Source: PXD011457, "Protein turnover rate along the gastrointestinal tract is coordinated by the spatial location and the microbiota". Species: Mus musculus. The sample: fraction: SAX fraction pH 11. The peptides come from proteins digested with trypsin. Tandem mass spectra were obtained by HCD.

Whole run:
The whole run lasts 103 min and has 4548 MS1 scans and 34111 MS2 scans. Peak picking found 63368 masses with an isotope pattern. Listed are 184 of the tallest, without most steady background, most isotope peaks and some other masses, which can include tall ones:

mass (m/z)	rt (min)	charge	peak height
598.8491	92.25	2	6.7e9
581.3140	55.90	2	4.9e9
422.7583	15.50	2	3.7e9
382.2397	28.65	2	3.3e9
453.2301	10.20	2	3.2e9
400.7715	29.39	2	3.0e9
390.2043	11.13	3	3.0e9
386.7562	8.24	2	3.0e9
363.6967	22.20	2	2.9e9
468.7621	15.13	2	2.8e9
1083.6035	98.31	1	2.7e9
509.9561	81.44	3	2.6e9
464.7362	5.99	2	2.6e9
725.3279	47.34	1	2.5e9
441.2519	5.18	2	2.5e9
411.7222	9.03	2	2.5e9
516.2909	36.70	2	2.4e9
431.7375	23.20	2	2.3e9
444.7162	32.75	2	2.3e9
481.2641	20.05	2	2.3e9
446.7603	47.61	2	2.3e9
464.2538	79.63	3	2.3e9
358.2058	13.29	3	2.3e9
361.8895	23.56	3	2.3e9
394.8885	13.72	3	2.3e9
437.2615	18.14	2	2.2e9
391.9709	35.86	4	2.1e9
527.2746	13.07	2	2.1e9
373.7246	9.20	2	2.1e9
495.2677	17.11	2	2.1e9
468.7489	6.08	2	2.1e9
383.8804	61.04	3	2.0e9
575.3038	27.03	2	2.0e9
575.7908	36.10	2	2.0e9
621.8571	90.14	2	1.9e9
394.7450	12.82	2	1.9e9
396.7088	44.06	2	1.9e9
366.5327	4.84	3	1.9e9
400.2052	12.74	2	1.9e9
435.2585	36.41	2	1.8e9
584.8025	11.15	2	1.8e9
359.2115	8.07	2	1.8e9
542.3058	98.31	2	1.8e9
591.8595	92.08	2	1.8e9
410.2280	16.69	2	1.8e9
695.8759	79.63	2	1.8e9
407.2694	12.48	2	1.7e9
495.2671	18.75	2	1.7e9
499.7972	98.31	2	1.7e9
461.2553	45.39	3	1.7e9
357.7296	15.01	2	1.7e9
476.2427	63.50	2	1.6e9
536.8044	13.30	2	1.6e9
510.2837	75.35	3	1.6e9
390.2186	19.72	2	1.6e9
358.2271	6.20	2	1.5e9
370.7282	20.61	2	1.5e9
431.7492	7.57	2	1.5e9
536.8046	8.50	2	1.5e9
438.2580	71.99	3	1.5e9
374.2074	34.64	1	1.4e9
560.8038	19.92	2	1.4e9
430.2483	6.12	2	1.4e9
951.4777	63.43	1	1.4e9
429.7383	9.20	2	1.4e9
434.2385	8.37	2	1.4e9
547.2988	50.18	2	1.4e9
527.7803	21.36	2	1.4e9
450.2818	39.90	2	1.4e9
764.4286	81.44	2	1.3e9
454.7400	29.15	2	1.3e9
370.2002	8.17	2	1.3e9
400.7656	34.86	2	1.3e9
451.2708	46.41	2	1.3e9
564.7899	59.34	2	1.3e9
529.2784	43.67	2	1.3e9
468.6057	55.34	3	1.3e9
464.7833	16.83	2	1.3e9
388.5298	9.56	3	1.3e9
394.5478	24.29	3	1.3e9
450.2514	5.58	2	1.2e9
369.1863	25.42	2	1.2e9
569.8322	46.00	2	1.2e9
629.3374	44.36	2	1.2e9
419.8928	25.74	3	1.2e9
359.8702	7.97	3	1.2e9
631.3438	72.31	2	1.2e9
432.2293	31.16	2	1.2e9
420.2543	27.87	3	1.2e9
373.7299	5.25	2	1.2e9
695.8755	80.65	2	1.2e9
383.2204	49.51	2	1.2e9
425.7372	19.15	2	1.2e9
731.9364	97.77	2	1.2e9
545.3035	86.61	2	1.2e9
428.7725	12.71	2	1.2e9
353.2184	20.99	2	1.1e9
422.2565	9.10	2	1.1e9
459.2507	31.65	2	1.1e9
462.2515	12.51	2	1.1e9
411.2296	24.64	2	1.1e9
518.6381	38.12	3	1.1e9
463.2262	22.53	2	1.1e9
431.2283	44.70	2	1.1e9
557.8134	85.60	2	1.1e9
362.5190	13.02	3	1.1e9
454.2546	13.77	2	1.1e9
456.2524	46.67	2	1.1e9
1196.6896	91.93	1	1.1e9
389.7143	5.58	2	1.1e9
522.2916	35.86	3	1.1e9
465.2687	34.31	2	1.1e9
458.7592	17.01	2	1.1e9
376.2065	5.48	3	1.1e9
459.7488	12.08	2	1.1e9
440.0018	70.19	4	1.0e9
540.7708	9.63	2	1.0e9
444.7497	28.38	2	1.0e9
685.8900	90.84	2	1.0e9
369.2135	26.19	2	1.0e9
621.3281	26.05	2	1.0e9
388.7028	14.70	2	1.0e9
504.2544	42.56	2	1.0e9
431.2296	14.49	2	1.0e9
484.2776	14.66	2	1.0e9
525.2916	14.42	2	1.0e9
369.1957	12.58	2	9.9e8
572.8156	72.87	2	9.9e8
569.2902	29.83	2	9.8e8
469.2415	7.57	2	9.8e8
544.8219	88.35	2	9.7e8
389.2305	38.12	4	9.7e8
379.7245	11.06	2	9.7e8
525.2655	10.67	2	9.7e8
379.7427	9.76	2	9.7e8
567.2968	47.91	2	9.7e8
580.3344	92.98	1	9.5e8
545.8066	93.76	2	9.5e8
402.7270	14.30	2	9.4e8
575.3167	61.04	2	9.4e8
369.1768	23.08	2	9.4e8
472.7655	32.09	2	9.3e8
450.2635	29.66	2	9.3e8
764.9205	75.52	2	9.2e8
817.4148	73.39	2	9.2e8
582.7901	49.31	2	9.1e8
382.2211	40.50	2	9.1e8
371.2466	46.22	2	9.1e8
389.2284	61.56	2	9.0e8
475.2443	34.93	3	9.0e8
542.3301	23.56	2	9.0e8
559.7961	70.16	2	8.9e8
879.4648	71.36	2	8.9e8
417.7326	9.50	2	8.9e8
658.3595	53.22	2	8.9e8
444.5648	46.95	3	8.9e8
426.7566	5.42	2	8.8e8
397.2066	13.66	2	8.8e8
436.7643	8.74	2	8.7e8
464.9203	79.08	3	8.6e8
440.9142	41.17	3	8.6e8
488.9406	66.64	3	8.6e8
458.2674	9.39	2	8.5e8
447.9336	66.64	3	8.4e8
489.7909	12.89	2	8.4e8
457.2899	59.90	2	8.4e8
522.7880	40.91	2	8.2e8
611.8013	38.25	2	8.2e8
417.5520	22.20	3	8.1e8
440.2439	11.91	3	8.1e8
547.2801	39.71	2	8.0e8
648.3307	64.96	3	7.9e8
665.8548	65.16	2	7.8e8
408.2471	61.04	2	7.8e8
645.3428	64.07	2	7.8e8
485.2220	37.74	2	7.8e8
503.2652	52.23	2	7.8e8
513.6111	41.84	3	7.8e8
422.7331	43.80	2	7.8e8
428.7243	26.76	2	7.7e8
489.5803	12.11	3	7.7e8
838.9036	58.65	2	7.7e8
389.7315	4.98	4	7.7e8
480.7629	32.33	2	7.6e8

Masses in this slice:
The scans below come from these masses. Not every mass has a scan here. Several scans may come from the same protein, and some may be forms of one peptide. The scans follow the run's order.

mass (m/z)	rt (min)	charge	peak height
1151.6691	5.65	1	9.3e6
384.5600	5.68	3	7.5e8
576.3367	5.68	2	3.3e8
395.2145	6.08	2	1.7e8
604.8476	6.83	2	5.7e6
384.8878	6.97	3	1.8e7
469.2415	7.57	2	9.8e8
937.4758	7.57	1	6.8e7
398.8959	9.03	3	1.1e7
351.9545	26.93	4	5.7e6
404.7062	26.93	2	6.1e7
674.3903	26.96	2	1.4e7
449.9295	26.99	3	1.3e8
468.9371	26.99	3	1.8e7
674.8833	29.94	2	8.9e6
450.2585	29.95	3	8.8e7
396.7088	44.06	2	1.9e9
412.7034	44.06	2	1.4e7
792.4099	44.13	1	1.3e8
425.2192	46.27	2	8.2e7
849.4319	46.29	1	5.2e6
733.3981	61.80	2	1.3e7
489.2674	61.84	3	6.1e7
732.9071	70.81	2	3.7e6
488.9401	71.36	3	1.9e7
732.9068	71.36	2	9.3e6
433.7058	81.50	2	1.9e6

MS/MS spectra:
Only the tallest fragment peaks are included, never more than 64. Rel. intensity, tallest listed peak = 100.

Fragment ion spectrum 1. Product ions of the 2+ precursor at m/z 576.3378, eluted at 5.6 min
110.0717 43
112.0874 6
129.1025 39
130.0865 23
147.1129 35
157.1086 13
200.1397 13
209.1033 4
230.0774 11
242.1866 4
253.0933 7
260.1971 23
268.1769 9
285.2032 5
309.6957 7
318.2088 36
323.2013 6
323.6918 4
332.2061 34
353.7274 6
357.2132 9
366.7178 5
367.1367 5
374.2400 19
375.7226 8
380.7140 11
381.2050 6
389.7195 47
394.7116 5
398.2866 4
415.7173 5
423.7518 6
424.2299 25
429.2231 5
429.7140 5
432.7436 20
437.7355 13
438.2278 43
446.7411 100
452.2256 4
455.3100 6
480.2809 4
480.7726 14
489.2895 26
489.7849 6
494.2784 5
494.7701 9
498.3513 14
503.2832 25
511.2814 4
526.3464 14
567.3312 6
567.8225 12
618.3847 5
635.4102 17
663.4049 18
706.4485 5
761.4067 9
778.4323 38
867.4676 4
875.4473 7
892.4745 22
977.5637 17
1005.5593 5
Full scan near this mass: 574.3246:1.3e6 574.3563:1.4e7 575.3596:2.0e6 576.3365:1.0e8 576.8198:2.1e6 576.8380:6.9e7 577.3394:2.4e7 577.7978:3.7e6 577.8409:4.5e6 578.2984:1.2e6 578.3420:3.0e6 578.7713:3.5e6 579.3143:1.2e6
Hits: {"RKLGAHDNLK": "99%"}
Fragment ions: imm H 110.0717, imm R-NH3 112.0874, y1-H2O 129.1025, y1-NH3 130.0865, y1 147.1129, int. AH 209.1033, int. DN 230.0774, y2-H2O 242.1866, int. HD 253.0933, y2 260.1971, b2-NH3 268.1769, b2 285.2032, b6-H2O^2+ 323.2013, b6-NH3^2+ 323.6918, b6^2+ 332.2061, y3-NH3 357.2132, int. HDN 367.1367, y3 374.2400, b7-H2O^2+ 380.7140, b7-NH3^2+ 381.2050, b7^2+ 389.7195, b3 398.2866, b8-H2O^2+ 437.7355, b8-NH3^2+ 438.2278, b8^2+ 446.7411, b4 455.3100, b9-H2O^2+ 494.2784, b9-NH3^2+ 494.7701, a5 498.3513, b9^2+ 503.2832, b5 526.3464, p-H2O^2+ 567.3312, p-NH3^2+ 567.8225, a6 635.4102, b6 663.4049, b7-NH3 761.4067, b7 778.4323, y8 867.4676, b8-NH3 875.4473, b8 892.4745, a9 977.5637, b9 1005.5593

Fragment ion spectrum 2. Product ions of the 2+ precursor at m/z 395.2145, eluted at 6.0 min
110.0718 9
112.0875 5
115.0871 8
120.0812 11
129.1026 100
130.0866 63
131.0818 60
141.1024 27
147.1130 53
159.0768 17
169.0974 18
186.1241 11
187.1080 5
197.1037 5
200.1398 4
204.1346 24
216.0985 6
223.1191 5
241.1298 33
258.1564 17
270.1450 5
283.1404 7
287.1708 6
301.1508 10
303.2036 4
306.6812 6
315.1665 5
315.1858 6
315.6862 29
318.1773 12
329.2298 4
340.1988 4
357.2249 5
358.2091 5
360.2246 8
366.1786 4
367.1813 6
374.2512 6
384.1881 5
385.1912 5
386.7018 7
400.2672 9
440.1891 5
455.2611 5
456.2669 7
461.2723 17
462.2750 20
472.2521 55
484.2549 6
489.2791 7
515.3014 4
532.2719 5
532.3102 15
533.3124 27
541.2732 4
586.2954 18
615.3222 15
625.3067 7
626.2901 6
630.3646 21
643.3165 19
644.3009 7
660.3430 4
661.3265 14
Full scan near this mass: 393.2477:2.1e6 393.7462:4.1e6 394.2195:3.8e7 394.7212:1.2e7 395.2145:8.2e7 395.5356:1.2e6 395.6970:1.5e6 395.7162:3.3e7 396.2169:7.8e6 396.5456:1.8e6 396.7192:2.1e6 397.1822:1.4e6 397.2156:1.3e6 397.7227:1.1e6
Hits: {"TRVDNGK": "98%"}
Fragment ions: imm R-NH3 112.0875, y1-H2O 129.1026, y1-NH3 130.0866, y1 147.1130, y2-H2O 186.1241, y2-NH3 187.1080, y2 204.1346, b2-NH3 241.1298, b2 258.1564, y3-NH3 301.1508, y3 318.1773, a3 329.2298, b3-NH3 340.1988, b3 357.2249, p-NH3^2+ 386.7018, b4 472.2521, y5 532.2719, b5 586.2954, a6 615.3222, b6-H2O 625.3067, b6-NH3 626.2901, b6 643.3165

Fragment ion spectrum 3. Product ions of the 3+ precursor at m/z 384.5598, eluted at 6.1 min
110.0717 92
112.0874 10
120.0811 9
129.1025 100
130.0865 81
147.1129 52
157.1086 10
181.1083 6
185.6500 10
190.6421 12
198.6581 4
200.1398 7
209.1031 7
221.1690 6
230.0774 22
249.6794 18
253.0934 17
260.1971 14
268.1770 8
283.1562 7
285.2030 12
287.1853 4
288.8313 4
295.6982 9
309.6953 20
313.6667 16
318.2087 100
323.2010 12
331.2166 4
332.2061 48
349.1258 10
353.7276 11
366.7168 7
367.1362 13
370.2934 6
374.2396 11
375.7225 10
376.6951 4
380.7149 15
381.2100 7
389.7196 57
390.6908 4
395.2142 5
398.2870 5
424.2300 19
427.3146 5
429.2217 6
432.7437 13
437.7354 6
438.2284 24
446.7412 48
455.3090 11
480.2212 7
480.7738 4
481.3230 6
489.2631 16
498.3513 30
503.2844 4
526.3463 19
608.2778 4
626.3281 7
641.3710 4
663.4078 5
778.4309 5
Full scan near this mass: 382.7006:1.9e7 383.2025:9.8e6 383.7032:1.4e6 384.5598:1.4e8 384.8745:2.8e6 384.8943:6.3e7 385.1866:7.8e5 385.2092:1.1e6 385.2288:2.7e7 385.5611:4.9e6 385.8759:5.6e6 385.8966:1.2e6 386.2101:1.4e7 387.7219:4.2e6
The same neutral mass as scan 1, at another charge and at about the same time. The peaks in common include scan 1's b6^2+, b7, b7^2+, b8^2+, b9^2+, y1, y2 and y3.
Hits: {"RKLGAHDNLK": "99%"}
Fragment ions: imm H 110.0717, imm R-NH3 112.0874, y1-H2O 129.1025, y1-NH3 130.0865, y1 147.1129, int. AH-CO 181.1083, b3-H2O^2+ 190.6421, int. AH 209.1031, int. DN 230.0774, int. HD 253.0934, y2 260.1971, b2-NH3 268.1770, b2 285.2030, y5^2+ 313.6667, b6-H2O^2+ 323.2010, b6^2+ 332.2061, int. HDN 367.1362, a3 370.2934, y3 374.2396, b7-H2O^2+ 380.7149, b7-NH3^2+ 381.2100, b7^2+ 389.7196, b3 398.2870, a4 427.3146, b8-H2O^2+ 437.7354, b8-NH3^2+ 438.2284, b8^2+ 446.7412, b4 455.3090, int. HDNL 480.2212, y4 489.2631, a5 498.3513, b9^2+ 503.2844, b5 526.3463, y5 626.3281, b6 663.4078, b7 778.4309

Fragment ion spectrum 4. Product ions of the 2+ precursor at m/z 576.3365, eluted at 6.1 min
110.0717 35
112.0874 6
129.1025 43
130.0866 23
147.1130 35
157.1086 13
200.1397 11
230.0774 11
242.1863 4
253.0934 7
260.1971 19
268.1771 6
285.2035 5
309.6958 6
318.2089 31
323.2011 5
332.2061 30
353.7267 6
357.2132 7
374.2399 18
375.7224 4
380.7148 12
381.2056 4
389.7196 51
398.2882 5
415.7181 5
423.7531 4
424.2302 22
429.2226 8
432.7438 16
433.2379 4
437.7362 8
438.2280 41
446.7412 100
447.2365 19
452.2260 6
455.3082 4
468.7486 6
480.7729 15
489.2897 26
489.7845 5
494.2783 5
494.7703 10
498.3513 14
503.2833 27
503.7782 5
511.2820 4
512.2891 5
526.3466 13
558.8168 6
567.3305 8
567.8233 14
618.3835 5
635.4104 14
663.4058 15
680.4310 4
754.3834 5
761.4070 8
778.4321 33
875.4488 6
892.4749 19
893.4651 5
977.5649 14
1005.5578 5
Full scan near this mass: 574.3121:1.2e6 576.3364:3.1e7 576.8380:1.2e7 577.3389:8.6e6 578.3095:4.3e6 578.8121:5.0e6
The same neutral mass as scan 3, in a different charge state and at about the same time. The peaks in common include that scan's b6^2+, b7, b7^2+, b8^2+, b9^2+, y1, y2 and y3.
Hits: {"RKLGAHDNLK": "99%"}
Fragment ions: imm H 110.0717, imm R-NH3 112.0874, y1-H2O 129.1025, y1-NH3 130.0866, y1 147.1130, int. DN 230.0774, y2-H2O 242.1863, int. HD 253.0934, y2 260.1971, b2-NH3 268.1771, b2 285.2035, b6-H2O^2+ 323.2011, b6^2+ 332.2061, y3-NH3 357.2132, y3 374.2399, b7-H2O^2+ 380.7148, b7-NH3^2+ 381.2056, b7^2+ 389.7196, b3 398.2882, b8-H2O^2+ 437.7362, b8-NH3^2+ 438.2280, b8^2+ 446.7412, b4 455.3082, b9-H2O^2+ 494.2783, b9-NH3^2+ 494.7703, a5 498.3513, b9^2+ 503.2833, b5 526.3466, p-H2O^2+ 567.3305, p-NH3^2+ 567.8233, a6 635.4104, b6 663.4058, y7 754.3834, b7-NH3 761.4070, b7 778.4321, b8-NH3 875.4488, b8 892.4749, a9 977.5649, b9 1005.5578

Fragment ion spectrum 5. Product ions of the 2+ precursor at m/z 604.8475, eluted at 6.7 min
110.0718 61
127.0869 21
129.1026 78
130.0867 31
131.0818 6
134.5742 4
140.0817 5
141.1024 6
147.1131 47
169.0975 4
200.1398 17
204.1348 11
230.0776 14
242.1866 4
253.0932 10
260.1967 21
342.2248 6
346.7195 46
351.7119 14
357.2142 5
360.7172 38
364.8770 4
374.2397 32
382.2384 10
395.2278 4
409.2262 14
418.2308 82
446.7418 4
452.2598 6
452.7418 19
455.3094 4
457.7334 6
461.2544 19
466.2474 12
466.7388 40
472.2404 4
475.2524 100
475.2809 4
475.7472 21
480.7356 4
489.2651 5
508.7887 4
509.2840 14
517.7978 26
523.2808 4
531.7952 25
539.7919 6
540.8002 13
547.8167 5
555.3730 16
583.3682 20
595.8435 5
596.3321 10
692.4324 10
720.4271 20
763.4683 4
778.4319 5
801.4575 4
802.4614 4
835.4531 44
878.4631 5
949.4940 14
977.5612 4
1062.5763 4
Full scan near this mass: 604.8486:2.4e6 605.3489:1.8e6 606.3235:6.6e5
Hits: {"(+57.02)-RKLGAHDNLK": "40%", "RK(+57.02)LGAHDNLK": "30%"}
Fragment ions for the first candidate: imm H 110.0718, y1-H2O 129.1026, y1-NH3 130.0867, y1 147.1131, int. DN 230.0776, y2-H2O 242.1866, int. HD 253.0932, y2 260.1967, b2 342.2248, b6-H2O^2+ 351.7119, y3-NH3 357.2142, b6^2+ 360.7172, y3 374.2397, b7-H2O^2+ 409.2262, b7^2+ 418.2308, b3 455.3094, b8-H2O^2+ 466.2474, b8-NH3^2+ 466.7388, y4-NH3 472.2404, b8^2+ 475.2524, y4 489.2651, b9-NH3^2+ 523.2808, b9^2+ 531.7952, a5 555.3730, b5 583.3682, p-H2O^2+ 595.8435, p-NH3^2+ 596.3321, a6 692.4324, b6 720.4271, b7 835.4531, b8 949.4940, y9-H2O 977.5612, b9 1062.5763

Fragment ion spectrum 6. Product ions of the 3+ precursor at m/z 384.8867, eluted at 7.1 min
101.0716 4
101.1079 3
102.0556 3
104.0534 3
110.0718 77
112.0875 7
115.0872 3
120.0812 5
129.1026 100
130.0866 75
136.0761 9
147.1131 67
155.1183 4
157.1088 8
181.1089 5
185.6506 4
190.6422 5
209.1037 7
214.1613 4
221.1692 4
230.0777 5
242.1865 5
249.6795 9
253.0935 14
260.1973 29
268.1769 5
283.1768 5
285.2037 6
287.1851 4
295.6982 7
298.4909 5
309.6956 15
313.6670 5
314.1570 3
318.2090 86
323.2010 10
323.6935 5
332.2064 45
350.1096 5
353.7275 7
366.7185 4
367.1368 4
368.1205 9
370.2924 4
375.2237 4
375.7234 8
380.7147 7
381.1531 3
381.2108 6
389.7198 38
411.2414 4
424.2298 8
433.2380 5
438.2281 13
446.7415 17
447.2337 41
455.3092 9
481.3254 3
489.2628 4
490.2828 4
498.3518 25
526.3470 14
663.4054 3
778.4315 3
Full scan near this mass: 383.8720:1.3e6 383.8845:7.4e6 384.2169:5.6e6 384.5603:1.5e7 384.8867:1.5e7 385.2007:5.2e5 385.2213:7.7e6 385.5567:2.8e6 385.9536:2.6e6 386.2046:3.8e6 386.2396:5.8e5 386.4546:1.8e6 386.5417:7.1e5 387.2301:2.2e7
Against scan 1, the neutral mass is about 0.98 Da heavier. Recurring here: scan 1's b4, b5, b6, b6^2+, b7, b7^2+, y1 and y2. Shifted by that mass, divided by the ion's charge: scan 1's b8^2+ to 447.2337, y3 to 375.2237.
Hits: {"RKLGAHDN(+0.98)LK": "99%"}
Fragment ions: imm K 101.1079, imm H 110.0718, imm R-NH3 112.0875, y1-H2O 129.1026, y1-NH3 130.0866, y1 147.1131, int. AH-CO 181.1089, b3-H2O^2+ 190.6422, int. AH 209.1037, y2-H2O 242.1865, int. HD 253.0935, y2 260.1973, b2-NH3 268.1769, b2 285.2037, y5^2+ 314.1570, b6-H2O^2+ 323.2010, b6-NH3^2+ 323.6935, b6^2+ 332.2064, int. HDN(+0.98) 368.1205, a3 370.2924, y3 375.2237, b7-H2O^2+ 380.7147, int. GAHD 381.1531, b7-NH3^2+ 381.2108, b7^2+ 389.7198, b8-H2O^2+ 438.2281, b8^2+ 447.2337, b4 455.3092, a5 498.3518, b5 526.3470, b6 663.4054, b7 778.4315

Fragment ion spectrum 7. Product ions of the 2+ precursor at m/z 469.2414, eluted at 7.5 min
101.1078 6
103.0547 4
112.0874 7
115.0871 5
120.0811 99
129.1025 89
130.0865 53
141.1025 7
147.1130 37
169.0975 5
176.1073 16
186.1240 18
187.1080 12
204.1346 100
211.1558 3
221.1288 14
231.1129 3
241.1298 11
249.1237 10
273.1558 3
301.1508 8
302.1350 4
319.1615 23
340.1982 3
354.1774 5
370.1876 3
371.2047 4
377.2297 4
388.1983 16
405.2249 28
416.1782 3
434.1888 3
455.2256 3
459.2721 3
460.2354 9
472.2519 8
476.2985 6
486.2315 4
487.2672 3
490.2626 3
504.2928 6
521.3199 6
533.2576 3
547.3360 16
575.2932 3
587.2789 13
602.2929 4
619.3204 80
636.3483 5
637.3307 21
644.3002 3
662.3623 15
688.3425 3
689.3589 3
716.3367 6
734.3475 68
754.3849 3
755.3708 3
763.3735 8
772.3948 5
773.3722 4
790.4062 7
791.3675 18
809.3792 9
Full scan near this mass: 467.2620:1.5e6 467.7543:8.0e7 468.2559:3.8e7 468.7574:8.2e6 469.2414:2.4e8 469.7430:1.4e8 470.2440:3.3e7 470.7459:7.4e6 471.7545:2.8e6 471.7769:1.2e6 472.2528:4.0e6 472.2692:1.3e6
Compared with scan 2, the neutral mass is about 148.05 Da heavier. Recurring here: scan 2's y1 and y2. Shifted by that mass: scan 2's b5 to 734.3475 (b6 here), b6 to 791.3675 (b7 here).
Hits: {"FTRVDN(+0.98)GK": "99%"}
Fragment ions: imm K 101.1078, imm R-NH3 112.0874, imm F 120.0811, y1-H2O 129.1025, y1-NH3 130.0865, y1 147.1130, y2-H2O 186.1240, y2-NH3 187.1080, y2 204.1346, a2 221.1288, b2-H2O 231.1129, b2 249.1237, y3-H2O 301.1508, y3-NH3 302.1350, y3 319.1615, int. RVD 371.2047, a3 377.2297, b3-NH3 388.1983, b3 405.2249, y4-H2O 416.1782, y4 434.1888, p-H2O^2+ 460.2354, int. TRVD 472.2519, a4 476.2985, int. RVDN(+0.98) 486.2315, b4-NH3 487.2672, b4 504.2928, y5 533.2576, b5-NH3 602.2929, b5 619.3204, y6 689.3589, b6-H2O 716.3367, b6 734.3475, a7 763.3735, y7-H2O 772.3948, y7 790.4062, b7 791.3675

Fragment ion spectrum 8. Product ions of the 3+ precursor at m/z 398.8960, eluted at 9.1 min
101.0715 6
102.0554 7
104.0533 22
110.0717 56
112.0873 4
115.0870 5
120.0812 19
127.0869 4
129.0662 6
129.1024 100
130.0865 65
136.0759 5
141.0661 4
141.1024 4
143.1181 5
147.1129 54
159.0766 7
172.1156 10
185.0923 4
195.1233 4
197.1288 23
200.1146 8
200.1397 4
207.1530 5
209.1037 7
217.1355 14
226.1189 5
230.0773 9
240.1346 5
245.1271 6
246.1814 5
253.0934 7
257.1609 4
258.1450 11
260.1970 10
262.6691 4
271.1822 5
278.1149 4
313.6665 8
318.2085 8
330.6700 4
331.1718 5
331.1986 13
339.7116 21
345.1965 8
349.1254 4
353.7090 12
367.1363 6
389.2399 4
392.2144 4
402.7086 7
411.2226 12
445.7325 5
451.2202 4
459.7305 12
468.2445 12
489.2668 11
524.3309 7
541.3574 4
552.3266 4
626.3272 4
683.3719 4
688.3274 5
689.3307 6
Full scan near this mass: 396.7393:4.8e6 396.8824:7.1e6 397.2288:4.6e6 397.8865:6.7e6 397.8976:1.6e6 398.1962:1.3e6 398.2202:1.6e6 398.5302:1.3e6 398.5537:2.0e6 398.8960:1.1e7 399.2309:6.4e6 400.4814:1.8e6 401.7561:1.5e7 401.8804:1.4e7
Against scan 1, the neutral mass is about 43.01 Da heavier. The peaks in common include scan 1's y1 and y2. Moved by the same mass, divided by the ion's charge: scan 1's b6^2+ to 353.7090, b7^2+ to 411.2226, b8^2+ to 468.2445.
Hits: {"(+43.01)-RKLGAHDNLK": "50%"}
Fragment ions: imm H 110.0717, imm R-NH3 112.0873, y1-H2O 129.1024, y1-NH3 130.0865, y1 147.1129, b1 200.1146, y2 260.1970, y5^2+ 313.6665, b6-NH3^2+ 345.1965, b6^2+ 353.7090, int. HDN 367.1363, b7-NH3^2+ 402.7086, b7^2+ 411.2226, b8-NH3^2+ 459.7305, b8^2+ 468.2445, y4 489.2668, b5-NH3 552.3266, y5 626.3272

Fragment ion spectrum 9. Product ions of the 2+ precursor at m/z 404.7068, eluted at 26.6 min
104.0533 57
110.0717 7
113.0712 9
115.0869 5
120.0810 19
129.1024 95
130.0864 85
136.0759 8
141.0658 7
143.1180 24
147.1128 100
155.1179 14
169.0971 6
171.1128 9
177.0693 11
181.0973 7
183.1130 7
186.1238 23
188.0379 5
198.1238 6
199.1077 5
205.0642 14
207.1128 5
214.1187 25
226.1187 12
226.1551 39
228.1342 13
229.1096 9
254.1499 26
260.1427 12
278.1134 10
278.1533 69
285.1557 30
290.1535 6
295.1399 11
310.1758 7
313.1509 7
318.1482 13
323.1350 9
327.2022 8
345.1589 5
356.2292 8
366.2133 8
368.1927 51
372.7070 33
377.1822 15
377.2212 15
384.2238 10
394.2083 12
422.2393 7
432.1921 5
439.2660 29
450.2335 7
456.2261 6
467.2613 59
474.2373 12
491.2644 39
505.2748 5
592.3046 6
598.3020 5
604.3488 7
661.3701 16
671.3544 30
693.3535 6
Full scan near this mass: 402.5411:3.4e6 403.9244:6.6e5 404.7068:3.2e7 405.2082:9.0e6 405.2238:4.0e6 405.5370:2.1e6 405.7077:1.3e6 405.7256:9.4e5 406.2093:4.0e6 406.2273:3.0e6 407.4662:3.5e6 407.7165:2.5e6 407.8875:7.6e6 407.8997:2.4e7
Hits: {"M(+15.99)GINVMK": "99%"}
Fragment ions: imm M 104.0533, y1-H2O 129.1024, y1-NH3 130.0864, b2-CH4SO 141.0658, y1 147.1128, a2 177.0693, b2 205.0642, b3-CH4SO 254.1499, y2-H2O 260.1427, y2 278.1533, int. GIN 285.1557, a3 290.1535, b3 318.1482, int. INV 327.2022, int. NVM 345.1589, b4-CH4SO 368.1927, p-CH4SO^2+ 372.7070, y3 377.2212, int. GINV 384.2238, b4 432.1921, b5-CH4SO 467.2613, y4-NH3 474.2373, y4 491.2644, b6-CH4SO 598.3020, y5 604.3488, y6 661.3701

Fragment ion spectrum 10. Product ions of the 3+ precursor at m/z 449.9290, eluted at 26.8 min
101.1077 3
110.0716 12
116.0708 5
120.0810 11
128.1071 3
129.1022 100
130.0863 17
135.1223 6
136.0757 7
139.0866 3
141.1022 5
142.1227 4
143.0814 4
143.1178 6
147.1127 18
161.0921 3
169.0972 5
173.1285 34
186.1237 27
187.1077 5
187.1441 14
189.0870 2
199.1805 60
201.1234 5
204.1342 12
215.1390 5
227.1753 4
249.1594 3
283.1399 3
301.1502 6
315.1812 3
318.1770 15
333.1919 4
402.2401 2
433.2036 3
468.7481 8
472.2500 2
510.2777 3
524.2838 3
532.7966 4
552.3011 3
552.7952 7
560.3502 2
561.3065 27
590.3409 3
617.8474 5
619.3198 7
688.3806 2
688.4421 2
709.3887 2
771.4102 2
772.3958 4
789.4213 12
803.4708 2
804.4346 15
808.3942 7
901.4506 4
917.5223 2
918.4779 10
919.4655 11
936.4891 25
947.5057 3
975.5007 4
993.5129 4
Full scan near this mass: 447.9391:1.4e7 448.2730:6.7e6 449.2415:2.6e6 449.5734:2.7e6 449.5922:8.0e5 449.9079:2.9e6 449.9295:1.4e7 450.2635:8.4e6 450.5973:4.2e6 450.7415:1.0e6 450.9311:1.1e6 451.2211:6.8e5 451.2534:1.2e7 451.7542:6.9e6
Relative to scan 2, this peptide measures about 558.35 Da heavier. Recurring here: scan 2's y1, y2 and y3.
Hits: {"LIGKFTRVDNGK": "99%"}
Fragment ions: imm K 101.1077, imm F 120.0810, y1-H2O 129.1022, y1-NH3 130.0863, y1 147.1127, y2-H2O 186.1237, y2-NH3 187.1077, a2 199.1805, y2 204.1342, b2 227.1753, y3-NH3 301.1502, y3 318.1770, int. GKF 333.1919, y4 433.2036, y8^2+ 468.7481, int. TRVD 472.2500, y9-NH3^2+ 524.2838, y9^2+ 532.7966, y10-H2O^2+ 552.3011, y10-NH3^2+ 552.7952, y10^2+ 561.3065, y11^2+ 617.8474, y7-H2O 771.4102, y7-NH3 772.3958, y7 789.4213, y8-H2O 918.4779, y8-NH3 919.4655, y8 936.4891

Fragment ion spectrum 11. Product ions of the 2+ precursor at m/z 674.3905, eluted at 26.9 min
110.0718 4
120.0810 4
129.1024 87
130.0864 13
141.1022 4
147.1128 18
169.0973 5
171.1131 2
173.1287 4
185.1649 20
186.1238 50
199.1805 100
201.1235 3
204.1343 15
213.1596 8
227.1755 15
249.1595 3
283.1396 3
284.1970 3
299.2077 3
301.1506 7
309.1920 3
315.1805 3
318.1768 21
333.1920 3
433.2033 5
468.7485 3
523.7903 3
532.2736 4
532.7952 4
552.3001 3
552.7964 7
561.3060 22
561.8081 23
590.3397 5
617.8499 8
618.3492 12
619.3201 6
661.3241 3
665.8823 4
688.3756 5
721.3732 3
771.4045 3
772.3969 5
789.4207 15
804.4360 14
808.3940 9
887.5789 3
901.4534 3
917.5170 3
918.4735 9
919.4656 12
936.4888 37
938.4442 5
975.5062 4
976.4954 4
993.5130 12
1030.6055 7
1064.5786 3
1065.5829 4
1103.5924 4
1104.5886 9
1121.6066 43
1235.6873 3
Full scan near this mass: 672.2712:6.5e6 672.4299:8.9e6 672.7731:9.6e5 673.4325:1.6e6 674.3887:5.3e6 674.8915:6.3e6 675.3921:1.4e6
The same neutral mass as scan 10, at another charge and at about the same time. Recurring here: that scan's y3, y4, y7, y8, y8^2+, y9^2+, y10^2+ and y11^2+.
Hits: {"LIGKFTRVDNGK": "99%"}
Fragment ions: imm F 120.0810, y1-H2O 129.1024, y1-NH3 130.0864, y1 147.1128, int. IG 171.1131, y2-H2O 186.1238, a2 199.1805, y2 204.1343, b2 227.1755, b3 284.1970, int. IGK 299.2077, y3-NH3 301.1506, y3 318.1768, int. GKF 333.1920, y4 433.2033, y8^2+ 468.7485, y9-H2O^2+ 523.7903, y5 532.2736, y9^2+ 532.7952, y10-H2O^2+ 552.3001, y10-NH3^2+ 552.7964, y10^2+ 561.3060, y10^2+ isotope 561.8081, y11^2+ 617.8499, y11^2+ isotope 618.3492, p-NH3^2+ 665.8823, y6 688.3756, y7-H2O 771.4045, y7-NH3 772.3969, y7 789.4207, y8-H2O 918.4735, y8-NH3 919.4656, y8 936.4888, b9 1030.6055, y9 1064.5786, y9 isotope 1065.5829, y10-H2O 1103.5924, y10-NH3 1104.5886, y10 1121.6066

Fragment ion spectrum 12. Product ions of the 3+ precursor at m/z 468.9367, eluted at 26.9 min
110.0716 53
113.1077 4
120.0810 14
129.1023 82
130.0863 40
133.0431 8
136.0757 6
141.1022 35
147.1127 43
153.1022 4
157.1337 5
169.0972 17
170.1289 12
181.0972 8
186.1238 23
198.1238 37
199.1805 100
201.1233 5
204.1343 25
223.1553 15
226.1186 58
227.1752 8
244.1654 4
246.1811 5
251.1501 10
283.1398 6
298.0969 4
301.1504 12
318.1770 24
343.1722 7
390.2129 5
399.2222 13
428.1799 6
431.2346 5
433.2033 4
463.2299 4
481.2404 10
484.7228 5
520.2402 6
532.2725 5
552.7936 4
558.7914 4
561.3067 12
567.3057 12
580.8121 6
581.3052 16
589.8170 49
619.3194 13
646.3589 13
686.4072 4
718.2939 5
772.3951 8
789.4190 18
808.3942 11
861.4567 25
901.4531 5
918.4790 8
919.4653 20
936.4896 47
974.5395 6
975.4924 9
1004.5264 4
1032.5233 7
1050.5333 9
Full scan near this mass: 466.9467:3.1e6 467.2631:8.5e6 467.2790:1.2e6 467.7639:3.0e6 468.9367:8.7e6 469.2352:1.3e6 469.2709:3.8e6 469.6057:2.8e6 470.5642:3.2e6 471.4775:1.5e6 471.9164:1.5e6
Compared with scan 11, the neutral mass is about 57.02 Da heavier. Recurring here: scan 11's b2, y1, y2, y3, y4, y5, y7 and y8. Moved by the same mass, divided by the ion's charge: scan 11's y9^2+ to 561.3067, y10^2+ to 589.8170, y11^2+ to 646.3589.
Hits: {"LIGK(+57.02)FTRVDNGK": "90%"}
Fragment ions: imm F 120.0810, y1-H2O 129.1023, y1-NH3 130.0863, y1 147.1127, y2-H2O 186.1238, a2 199.1805, y2 204.1343, b2 227.1752, y3-NH3 301.1504, y3 318.1770, int. GK(+57.02)F 390.2129, y4 433.2033, y5 532.2725, y9-NH3^2+ 552.7936, y9^2+ 561.3067, y10-H2O^2+ 580.8121, y10-NH3^2+ 581.3052, y10^2+ 589.8170, y11^2+ 646.3589, y7-NH3 772.3951, y7 789.4190, y8-H2O 918.4790, y8-NH3 919.4653, y8 936.4896

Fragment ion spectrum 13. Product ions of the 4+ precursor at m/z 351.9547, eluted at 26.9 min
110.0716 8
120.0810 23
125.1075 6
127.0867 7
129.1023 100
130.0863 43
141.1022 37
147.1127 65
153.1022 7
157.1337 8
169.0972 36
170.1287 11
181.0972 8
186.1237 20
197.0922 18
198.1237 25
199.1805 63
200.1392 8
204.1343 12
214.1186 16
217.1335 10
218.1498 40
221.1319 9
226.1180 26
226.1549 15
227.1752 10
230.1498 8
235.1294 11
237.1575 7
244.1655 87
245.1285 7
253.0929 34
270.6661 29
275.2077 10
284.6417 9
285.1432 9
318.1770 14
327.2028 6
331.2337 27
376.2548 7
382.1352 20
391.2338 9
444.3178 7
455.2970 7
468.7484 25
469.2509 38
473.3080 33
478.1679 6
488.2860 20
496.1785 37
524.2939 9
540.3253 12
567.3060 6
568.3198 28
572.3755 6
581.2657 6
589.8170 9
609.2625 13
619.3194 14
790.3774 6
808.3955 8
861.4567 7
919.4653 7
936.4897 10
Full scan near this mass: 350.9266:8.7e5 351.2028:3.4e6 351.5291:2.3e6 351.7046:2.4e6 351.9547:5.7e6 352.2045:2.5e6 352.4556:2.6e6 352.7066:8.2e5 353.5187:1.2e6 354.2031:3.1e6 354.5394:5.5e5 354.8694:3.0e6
Hits: {"LIGK(+57.02)FTRVDNGK": "20%", "(+57.02)-LIGKFTRVDNGK": "15%"}
Fragment ions for the first candidate: imm F 120.0810, y1-H2O 129.1023, y1-NH3 130.0863, y1 147.1127, y2-H2O 186.1237, a2 199.1805, y2 204.1343, b4-H2O^2+ 226.1549, b2 227.1752, y3 318.1770, y8^2+ 468.7484, y10^2+ 589.8170, y8-NH3 919.4653, y8 936.4897

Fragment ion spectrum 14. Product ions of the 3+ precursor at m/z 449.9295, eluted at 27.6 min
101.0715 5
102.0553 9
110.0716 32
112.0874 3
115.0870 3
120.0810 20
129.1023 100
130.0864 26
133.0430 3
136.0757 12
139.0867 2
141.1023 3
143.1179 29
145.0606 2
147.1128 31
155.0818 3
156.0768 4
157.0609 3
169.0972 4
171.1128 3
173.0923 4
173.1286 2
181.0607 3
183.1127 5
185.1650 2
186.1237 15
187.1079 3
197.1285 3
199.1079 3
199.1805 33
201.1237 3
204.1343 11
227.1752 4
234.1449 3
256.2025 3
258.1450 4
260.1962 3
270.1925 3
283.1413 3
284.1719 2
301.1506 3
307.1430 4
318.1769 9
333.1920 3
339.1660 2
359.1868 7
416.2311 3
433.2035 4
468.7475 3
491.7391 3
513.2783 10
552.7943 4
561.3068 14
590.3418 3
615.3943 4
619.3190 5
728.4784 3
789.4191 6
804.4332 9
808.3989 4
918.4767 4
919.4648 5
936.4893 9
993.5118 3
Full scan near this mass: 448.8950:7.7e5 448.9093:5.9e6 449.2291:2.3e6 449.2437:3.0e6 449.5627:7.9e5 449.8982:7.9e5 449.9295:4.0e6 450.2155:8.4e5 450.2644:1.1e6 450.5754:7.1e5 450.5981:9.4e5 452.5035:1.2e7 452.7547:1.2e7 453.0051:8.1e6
The same neutral mass as scan 11, at another charge. Recurring here: that scan's y1, y2, y3, y4, y7, y8, y8^2+ and y10^2+.
Hits: {"LIGKFTRVDNGK": "99%"}
Fragment ions: imm R-NH3 112.0874, imm F 120.0810, y1-H2O 129.1023, y1-NH3 130.0864, y1 147.1128, y2-H2O 186.1237, y2-NH3 187.1079, a2 199.1805, y2 204.1343, b2 227.1752, a3 256.2025, y3-NH3 301.1506, y3 318.1769, int. GKF 333.1920, y4 433.2035, y8^2+ 468.7475, y10-NH3^2+ 552.7943, y10^2+ 561.3068, y7 789.4191, y8-H2O 918.4767, y8-NH3 919.4648, y8 936.4893

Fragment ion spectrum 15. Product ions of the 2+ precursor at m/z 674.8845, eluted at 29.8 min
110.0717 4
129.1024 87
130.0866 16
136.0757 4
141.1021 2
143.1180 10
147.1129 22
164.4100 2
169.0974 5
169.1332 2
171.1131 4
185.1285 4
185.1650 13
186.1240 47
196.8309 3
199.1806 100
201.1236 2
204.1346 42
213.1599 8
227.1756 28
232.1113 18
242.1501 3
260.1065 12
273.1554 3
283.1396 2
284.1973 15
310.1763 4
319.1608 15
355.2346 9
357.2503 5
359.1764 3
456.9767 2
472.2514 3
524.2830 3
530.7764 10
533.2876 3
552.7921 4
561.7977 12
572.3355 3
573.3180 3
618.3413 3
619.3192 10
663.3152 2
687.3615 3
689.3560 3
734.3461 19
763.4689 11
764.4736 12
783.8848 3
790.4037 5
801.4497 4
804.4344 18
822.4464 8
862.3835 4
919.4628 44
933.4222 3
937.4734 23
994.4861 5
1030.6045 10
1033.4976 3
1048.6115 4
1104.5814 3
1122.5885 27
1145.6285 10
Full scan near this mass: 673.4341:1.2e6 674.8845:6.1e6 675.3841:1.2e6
Compared with scan 14, this peptide measures about 0.99 Da heavier. Recurring here: that scan's b2, y1 and y2. Shifted by that mass, divided by the ion's charge: scan 14's y3 to 319.1608, y7 to 790.4037, y8 to 937.4734, y10^2+ to 561.7977.
Hits: {"LIGKFTRVDN(+0.98)GK": "99%"}
Fragment ions: y1-H2O 129.1024, y1-NH3 130.0866, int. IG-CO 143.1180, y1 147.1129, int. IG 171.1131, y2-H2O 186.1240, a2 199.1806, y2 204.1346, b2 227.1756, b3 284.1973, y3 319.1608, int. TRVD 472.2514, y9-H2O^2+ 524.2830, y9^2+ 533.2876, y10-H2O^2+ 552.7921, y10^2+ 561.7977, b10^2+ 573.3180, y11^2+ 618.3413, y6 689.3560, y7 790.4037, y8-H2O 919.4628, y8 937.4734, b9 1030.6045, y10-H2O 1104.5814, y10 1122.5885, b10 1145.6285

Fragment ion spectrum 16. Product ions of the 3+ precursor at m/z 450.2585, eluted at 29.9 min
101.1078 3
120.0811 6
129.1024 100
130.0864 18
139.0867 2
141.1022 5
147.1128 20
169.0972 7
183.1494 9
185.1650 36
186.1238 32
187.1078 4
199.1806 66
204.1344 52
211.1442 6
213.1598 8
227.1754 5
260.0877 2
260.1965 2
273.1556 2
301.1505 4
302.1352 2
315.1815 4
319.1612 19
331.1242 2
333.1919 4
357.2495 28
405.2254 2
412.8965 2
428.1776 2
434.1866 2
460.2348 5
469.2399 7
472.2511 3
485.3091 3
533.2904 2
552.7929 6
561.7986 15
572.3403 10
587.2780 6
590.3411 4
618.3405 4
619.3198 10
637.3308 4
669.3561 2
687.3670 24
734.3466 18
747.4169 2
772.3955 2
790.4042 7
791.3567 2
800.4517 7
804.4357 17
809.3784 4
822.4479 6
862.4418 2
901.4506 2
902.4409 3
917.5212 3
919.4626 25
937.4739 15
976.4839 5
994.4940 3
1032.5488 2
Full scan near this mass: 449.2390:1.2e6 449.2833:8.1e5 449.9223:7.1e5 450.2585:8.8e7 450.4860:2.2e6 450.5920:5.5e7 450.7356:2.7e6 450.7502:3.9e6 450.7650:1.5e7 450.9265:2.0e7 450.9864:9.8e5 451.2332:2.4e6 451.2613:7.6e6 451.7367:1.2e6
The same neutral mass as scan 15, at another charge and at about the same time. Recurring here: scan 15's y1, y2, y3, y7, y8, y9^2+, y10^2+ and y11^2+.
Hits: {"LIGKFTRVDN(+0.98)GK": "99%"}
Fragment ions: imm K 101.1078, imm F 120.0811, y1-H2O 129.1024, y1-NH3 130.0864, y1 147.1128, y2-H2O 186.1238, y2-NH3 187.1078, a2 199.1806, y2 204.1344, b2 227.1754, y3-H2O 301.1505, y3-NH3 302.1352, y3 319.1612, int. GKF 333.1919, int. FTR 405.2254, y4 434.1866, y8-H2O^2+ 460.2348, y8^2+ 469.2399, int. TRVD 472.2511, y9^2+ 533.2904, y10-H2O^2+ 552.7929, y10^2+ 561.7986, y11^2+ 618.3405, y7-H2O 772.3955, y7 790.4042, y8-H2O 919.4626, y8 937.4739

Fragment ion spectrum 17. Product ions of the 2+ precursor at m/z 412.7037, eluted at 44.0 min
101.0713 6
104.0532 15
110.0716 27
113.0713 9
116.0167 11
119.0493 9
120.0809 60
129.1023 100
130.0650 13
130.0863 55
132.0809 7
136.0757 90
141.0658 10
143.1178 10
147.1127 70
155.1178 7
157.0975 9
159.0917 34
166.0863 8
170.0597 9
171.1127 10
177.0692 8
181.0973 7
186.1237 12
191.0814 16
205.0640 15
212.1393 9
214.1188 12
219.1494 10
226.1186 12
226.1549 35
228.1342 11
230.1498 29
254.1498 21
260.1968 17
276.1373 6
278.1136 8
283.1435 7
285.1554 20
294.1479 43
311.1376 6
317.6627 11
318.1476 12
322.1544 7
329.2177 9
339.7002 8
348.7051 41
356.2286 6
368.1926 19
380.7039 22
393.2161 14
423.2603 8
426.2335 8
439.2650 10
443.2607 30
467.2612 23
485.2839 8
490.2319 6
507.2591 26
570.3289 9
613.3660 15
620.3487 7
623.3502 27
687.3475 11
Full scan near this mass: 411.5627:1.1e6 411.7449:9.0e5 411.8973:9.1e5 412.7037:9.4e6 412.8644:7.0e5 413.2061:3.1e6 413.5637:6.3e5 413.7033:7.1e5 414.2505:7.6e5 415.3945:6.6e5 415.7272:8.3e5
Compared with scan 9, the neutral mass is about 15.99 Da heavier. Shared peaks include that scan's b2, b3 and y1. Shifted by that mass: that scan's y2 to 294.1479, y3 to 393.2161, y4 to 507.2591, y5 to 620.3487.
Hits: {"M(+15.99)GINVM(+15.99)K": "99%"}
Fragment ions: imm M 104.0532, y1-H2O 129.1023, y1-NH3 130.0863, b2-CH4SO 141.0658, y1 147.1127, a2 177.0692, b2 205.0640, y2-CH4SO 230.1498, b3-CH4SO 254.1498, y2-H2O 276.1373, int. GIN 285.1554, y2 294.1479, b3 318.1476, y3-CH4SO 329.2177, b4-CH4SO 368.1926, p-CH4SO^2+ 380.7039, y3 393.2161, y4-CH4SO 443.2607, b5-CH4SO 467.2612, y4-NH3 490.2319, y4 507.2591, y6-CH4SO 613.3660, y5 620.3487

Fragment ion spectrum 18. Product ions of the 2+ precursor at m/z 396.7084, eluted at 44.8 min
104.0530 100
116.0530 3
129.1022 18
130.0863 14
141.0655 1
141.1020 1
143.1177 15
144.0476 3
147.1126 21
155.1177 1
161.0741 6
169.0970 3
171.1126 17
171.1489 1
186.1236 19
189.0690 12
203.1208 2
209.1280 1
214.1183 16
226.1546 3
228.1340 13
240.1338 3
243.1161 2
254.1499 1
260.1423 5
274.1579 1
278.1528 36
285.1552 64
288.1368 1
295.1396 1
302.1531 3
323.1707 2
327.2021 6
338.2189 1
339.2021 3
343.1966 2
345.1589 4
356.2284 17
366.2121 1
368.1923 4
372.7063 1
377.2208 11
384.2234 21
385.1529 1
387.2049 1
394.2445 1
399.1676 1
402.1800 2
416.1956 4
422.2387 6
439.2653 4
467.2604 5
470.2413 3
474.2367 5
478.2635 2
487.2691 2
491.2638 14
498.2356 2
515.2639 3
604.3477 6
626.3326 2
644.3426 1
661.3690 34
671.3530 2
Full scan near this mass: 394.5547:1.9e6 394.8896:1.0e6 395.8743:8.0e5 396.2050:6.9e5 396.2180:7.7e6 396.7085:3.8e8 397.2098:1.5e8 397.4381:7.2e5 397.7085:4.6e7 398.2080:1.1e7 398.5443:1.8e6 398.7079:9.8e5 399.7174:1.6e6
Relative to scan 9, the neutral mass is about 16.00 Da lighter. Shared peaks include scan 9's y1, y2, y3, y4, y5 and y6. Shifted by that mass: that scan's b2 to 189.0690, b3 to 302.1531, b4 to 416.1956.
Hits: {"MGINVMK": "99%"}
Fragment ions: imm M 104.0530, y1-H2O 129.1022, y1-NH3 130.0863, int. GI-CO 143.1177, y1 147.1126, a2 161.0741, int. GI 171.1126, int. NV-CO 186.1236, b2 189.0690, int. NV 214.1183, int. IN 228.1340, y2-H2O 260.1423, a3 274.1579, y2 278.1528, int. GIN 285.1552, b3 302.1531, int. INV 327.2021, int. NVM 345.1589, y3 377.2208, int. GINV 384.2234, b4-NH3 399.1676, b4 416.1956, y4-NH3 474.2367, a5 487.2691, y4 491.2638, b5-NH3 498.2356, b5 515.2639, y5 604.3477, y6-NH3 644.3426, y6 661.3690

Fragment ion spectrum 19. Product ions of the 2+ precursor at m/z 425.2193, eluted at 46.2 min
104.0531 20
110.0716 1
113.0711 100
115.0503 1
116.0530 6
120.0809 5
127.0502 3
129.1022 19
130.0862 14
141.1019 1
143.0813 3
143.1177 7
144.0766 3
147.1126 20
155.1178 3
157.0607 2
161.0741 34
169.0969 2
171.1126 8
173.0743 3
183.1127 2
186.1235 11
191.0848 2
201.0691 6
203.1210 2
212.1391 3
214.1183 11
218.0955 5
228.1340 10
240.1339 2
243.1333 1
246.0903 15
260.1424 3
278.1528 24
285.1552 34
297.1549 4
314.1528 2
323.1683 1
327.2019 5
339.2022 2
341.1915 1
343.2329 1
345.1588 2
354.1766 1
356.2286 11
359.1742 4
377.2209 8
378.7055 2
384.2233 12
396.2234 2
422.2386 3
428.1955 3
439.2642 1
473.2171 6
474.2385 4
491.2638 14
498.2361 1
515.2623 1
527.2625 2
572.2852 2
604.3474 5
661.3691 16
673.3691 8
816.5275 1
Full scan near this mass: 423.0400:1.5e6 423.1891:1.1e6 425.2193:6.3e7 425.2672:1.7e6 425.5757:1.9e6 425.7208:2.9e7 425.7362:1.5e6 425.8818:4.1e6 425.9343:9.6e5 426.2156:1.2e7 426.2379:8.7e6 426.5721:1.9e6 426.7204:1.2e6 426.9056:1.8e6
Against scan 18, this peptide measures about 57.02 Da heavier. Recurring here: that scan's y1, y2, y3, y4, y5 and y6. Shifted by that mass: that scan's b2 to 246.0903, b3 to 359.1742, b4 to 473.2171, b5 to 572.2852.
Hits: {"(+57.02)-MGINVMK": "90%"}
Fragment ions: imm M 104.0531, y1-H2O 129.1022, y1-NH3 130.0862, y1 147.1126, a1 161.0741, a2 218.0955, b2 246.0903, y2-H2O 260.1424, y2 278.1528, int. GIN 285.1552, int. INV 327.2019, int. NVM 345.1588, b3 359.1742, y3 377.2209, int. GINV 384.2233, b4 473.2171, y4-NH3 474.2385, y4 491.2638, b5 572.2852, y5 604.3474, y6 661.3691

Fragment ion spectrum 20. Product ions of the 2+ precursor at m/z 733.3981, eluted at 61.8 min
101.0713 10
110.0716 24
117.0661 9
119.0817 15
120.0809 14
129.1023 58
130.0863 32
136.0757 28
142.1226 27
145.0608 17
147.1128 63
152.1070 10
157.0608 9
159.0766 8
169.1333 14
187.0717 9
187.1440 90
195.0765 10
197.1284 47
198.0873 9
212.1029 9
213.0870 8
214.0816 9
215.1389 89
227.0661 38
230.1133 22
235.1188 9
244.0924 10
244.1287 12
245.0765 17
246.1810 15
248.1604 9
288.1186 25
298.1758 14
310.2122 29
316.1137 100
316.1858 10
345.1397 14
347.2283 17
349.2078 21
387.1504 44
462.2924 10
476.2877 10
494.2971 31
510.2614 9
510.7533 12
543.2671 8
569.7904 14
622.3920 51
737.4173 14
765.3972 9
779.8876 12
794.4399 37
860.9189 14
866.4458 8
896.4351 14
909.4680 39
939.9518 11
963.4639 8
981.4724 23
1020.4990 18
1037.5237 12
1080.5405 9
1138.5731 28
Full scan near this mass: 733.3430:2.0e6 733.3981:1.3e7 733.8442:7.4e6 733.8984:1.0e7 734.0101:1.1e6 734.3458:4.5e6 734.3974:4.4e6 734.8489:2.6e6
Hits: {"LTITQDGN(+0.98)KFTVK": "99%"}
Fragment ions: imm Q 101.0713, imm F 120.0809, y1-H2O 129.1023, y1-NH3 130.0863, y1 147.1128, a2 187.1440, b2-H2O 197.1284, int. TQ-H2O 212.1029, b2 215.1389, int. TQ 230.1133, int. QD 244.0924, int. N(+0.98)K 244.1287, y2 246.1810, int. TIT-H2O 298.1758, b3-H2O 310.2122, int. TIT 316.1858, int. TQD 345.1397, y3 347.2283, y4-H2O 476.2877, y4 494.2971, y9-H2O^2+ 510.2614, y9-NH3^2+ 510.7533, y10^2+ 569.7904, y5 622.3920, y6 737.4173, y7 794.4399, y8 909.4680, y9-NH3 1020.4990, y9 1037.5237, y10 1138.5731

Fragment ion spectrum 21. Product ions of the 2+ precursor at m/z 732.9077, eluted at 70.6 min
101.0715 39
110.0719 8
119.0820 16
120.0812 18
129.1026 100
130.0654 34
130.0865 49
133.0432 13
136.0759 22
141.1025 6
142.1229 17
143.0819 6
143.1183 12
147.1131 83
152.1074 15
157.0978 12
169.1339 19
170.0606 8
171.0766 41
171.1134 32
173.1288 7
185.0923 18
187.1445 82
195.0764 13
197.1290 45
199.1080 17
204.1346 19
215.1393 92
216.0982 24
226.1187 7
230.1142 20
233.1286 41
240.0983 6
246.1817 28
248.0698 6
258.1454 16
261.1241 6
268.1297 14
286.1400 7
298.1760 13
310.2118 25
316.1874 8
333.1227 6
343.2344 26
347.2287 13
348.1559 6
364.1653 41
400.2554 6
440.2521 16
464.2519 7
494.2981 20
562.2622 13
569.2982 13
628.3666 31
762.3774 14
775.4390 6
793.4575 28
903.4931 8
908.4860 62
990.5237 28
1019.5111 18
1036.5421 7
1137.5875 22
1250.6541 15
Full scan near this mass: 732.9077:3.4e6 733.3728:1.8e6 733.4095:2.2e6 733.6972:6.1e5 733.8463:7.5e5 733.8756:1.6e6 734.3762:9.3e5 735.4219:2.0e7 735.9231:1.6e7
Compared with scan 20, this peptide measures about 0.98 Da lighter. The peaks in common include scan 20's b2, y1, y2, y3 and y4. Shifted by that mass, divided by the ion's charge: that scan's y7 to 793.4575, y8 to 908.4860, y9 to 1036.5421, y10 to 1137.5875, y10^2+ to 569.2982.
Hits: {"LTITQDGNKFTVK": "99%"}
Fragment ions: imm Q 101.0715, imm F 120.0812, y1-H2O 129.1026, y1-NH3 130.0865, y1 147.1131, a2 187.1445, b2-H2O 197.1290, b2 215.1393, int. TQ 230.1142, y2 246.1817, int. TIT-H2O 298.1760, b3-H2O 310.2118, int. TIT 316.1874, y3 347.2287, y4 494.2981, y10^2+ 569.2982, y7 793.4575, y8 908.4860, y9-NH3 1019.5111, y9 1036.5421, y10 1137.5875

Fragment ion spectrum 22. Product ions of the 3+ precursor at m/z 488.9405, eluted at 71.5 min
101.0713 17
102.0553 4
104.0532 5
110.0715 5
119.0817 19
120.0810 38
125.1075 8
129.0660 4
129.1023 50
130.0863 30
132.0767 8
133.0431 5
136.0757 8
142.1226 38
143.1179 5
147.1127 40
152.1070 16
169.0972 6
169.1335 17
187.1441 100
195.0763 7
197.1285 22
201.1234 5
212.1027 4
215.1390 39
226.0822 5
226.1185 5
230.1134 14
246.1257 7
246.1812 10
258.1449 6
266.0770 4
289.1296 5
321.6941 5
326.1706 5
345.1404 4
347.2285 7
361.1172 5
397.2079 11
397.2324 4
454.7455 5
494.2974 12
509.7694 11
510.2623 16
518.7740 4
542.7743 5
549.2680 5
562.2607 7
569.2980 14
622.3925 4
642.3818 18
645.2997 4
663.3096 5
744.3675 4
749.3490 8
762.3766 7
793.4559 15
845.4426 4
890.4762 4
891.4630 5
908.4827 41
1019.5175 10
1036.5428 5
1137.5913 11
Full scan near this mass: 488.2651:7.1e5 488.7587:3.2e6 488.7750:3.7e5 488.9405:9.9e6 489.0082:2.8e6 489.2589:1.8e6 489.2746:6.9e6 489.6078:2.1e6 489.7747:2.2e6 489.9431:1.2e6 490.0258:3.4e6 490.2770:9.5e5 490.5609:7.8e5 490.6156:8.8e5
The same neutral mass as scan 21, in a different charge state. Shared peaks include scan 21's y2, y3, y4, y7, y8, y9, y10 and y10^2+.
Hits: {"LTITQDGNKFTVK": "99%"}
Fragment ions: imm Q 101.0713, imm F 120.0810, y1-H2O 129.1023, y1-NH3 130.0863, y1 147.1127, a2 187.1441, b2-H2O 197.1285, int. TV 201.1234, int. TQ-H2O 212.1027, b2 215.1390, int. TQ 230.1134, y2 246.1812, int. TQD 345.1404, y3 347.2285, y7^2+ 397.2324, y8^2+ 454.7455, y4 494.2974, y9-H2O^2+ 509.7694, y9-NH3^2+ 510.2623, y9^2+ 518.7740, y10^2+ 569.2980, y5 622.3925, y7 793.4559, y8-H2O 890.4762, y8-NH3 891.4630, y8 908.4827, y9-NH3 1019.5175, y9 1036.5428, y10 1137.5913

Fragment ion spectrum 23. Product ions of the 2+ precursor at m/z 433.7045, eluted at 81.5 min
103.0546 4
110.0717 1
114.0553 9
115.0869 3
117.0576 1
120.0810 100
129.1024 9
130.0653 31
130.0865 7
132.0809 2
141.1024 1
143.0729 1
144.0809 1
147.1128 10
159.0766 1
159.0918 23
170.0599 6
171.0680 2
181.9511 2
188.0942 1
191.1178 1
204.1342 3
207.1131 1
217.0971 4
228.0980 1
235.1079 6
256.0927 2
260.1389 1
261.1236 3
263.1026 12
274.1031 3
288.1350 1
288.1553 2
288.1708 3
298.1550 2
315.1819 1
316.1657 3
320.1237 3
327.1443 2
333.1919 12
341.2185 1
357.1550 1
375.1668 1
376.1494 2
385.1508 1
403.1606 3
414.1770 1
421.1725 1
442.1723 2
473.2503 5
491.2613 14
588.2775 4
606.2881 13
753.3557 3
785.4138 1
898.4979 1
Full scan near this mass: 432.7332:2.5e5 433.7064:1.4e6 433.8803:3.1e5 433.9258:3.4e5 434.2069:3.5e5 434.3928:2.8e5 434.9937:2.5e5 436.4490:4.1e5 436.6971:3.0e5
Hits: {"(+42.01)-AFDGTWK": "99%"}
Fragment ions: b1 114.0553, imm F 120.0810, y1-H2O 129.1024, y1-NH3 130.0865, y1 147.1128, int. GT 159.0766, imm W 159.0918, int. FD-CO 235.1079, int. DGT-H2O 256.0927, int. TW-CO 260.1389, b2 261.1236, int. FD 263.1026, int. DGT 274.1031, int. TW 288.1350, y2-H2O 315.1819, y2-NH3 316.1657, int. FDG 320.1237, y2 333.1919, b3 376.1494, int. FDGT 421.1725, y4-H2O 473.2503, y4 491.2613, y5-H2O 588.2775, y5 606.2881, y6 753.3557

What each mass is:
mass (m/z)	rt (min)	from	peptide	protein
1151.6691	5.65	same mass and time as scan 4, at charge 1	RKLGAHDNLK	Fabp2
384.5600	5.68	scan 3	RKLGAHDNLK	Fabp2
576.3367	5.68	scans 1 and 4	RKLGAHDNLK	Fabp2
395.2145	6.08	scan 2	TRVDNGK	Fabp2
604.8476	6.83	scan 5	(+57.02)-RKLGAHDNLK (only a guess)	Fabp2, if the peptide is right
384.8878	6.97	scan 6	RKLGAHDN(+0.98)LK	Fabp2
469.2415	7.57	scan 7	FTRVDN(+0.98)GK	Fabp2
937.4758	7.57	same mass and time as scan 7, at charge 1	FTRVDN(+0.98)GK	Fabp2
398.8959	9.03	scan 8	(+43.01)-RKLGAHDNLK (uncertain)	Fabp2, if the peptide is right
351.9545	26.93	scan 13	LIGK(+57.02)FTRVDNGK (only a guess)	Fabp2, if the peptide is right
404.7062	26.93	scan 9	M(+15.99)GINVMK	Fabp2
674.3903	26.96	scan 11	LIGKFTRVDNGK	Fabp2
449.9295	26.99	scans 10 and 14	LIGKFTRVDNGK	Fabp2
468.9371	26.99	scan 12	LIGK(+57.02)FTRVDNGK	Fabp2
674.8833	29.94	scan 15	LIGKFTRVDN(+0.98)GK	Fabp2
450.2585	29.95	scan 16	LIGKFTRVDN(+0.98)GK	Fabp2
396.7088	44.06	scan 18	MGINVMK	Fabp2
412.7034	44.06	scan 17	M(+15.99)GINVM(+15.99)K	Fabp2
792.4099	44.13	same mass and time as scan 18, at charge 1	MGINVMK	Fabp2
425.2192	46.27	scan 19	(+57.02)-MGINVMK	Fabp2
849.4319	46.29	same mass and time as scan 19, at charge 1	(+57.02)-MGINVMK	Fabp2
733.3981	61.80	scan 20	LTITQDGN(+0.98)KFTVK	Fabp2
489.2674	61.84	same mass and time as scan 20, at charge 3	LTITQDGN(+0.98)KFTVK	Fabp2
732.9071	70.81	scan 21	LTITQDGNKFTVK	Fabp2
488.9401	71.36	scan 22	LTITQDGNKFTVK	Fabp2
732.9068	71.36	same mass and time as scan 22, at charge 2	LTITQDGNKFTVK	Fabp2
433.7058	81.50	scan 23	(+42.01)-AFDGTWK	Fabp2

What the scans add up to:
- Scans 1, 2, 3, 4, 6, 7, 9, 10, 11, 12, 14, 15, 16, 17, 18, 19, 20, 21, 22 and 23: 7 peptides of Fatty acid-binding protein, intestinal (Fabp2, P55050). These scans cover residues 2-8, 22-51 and 90-101 of its 132 residues. Scans 5, 8 and 13 may belong here too.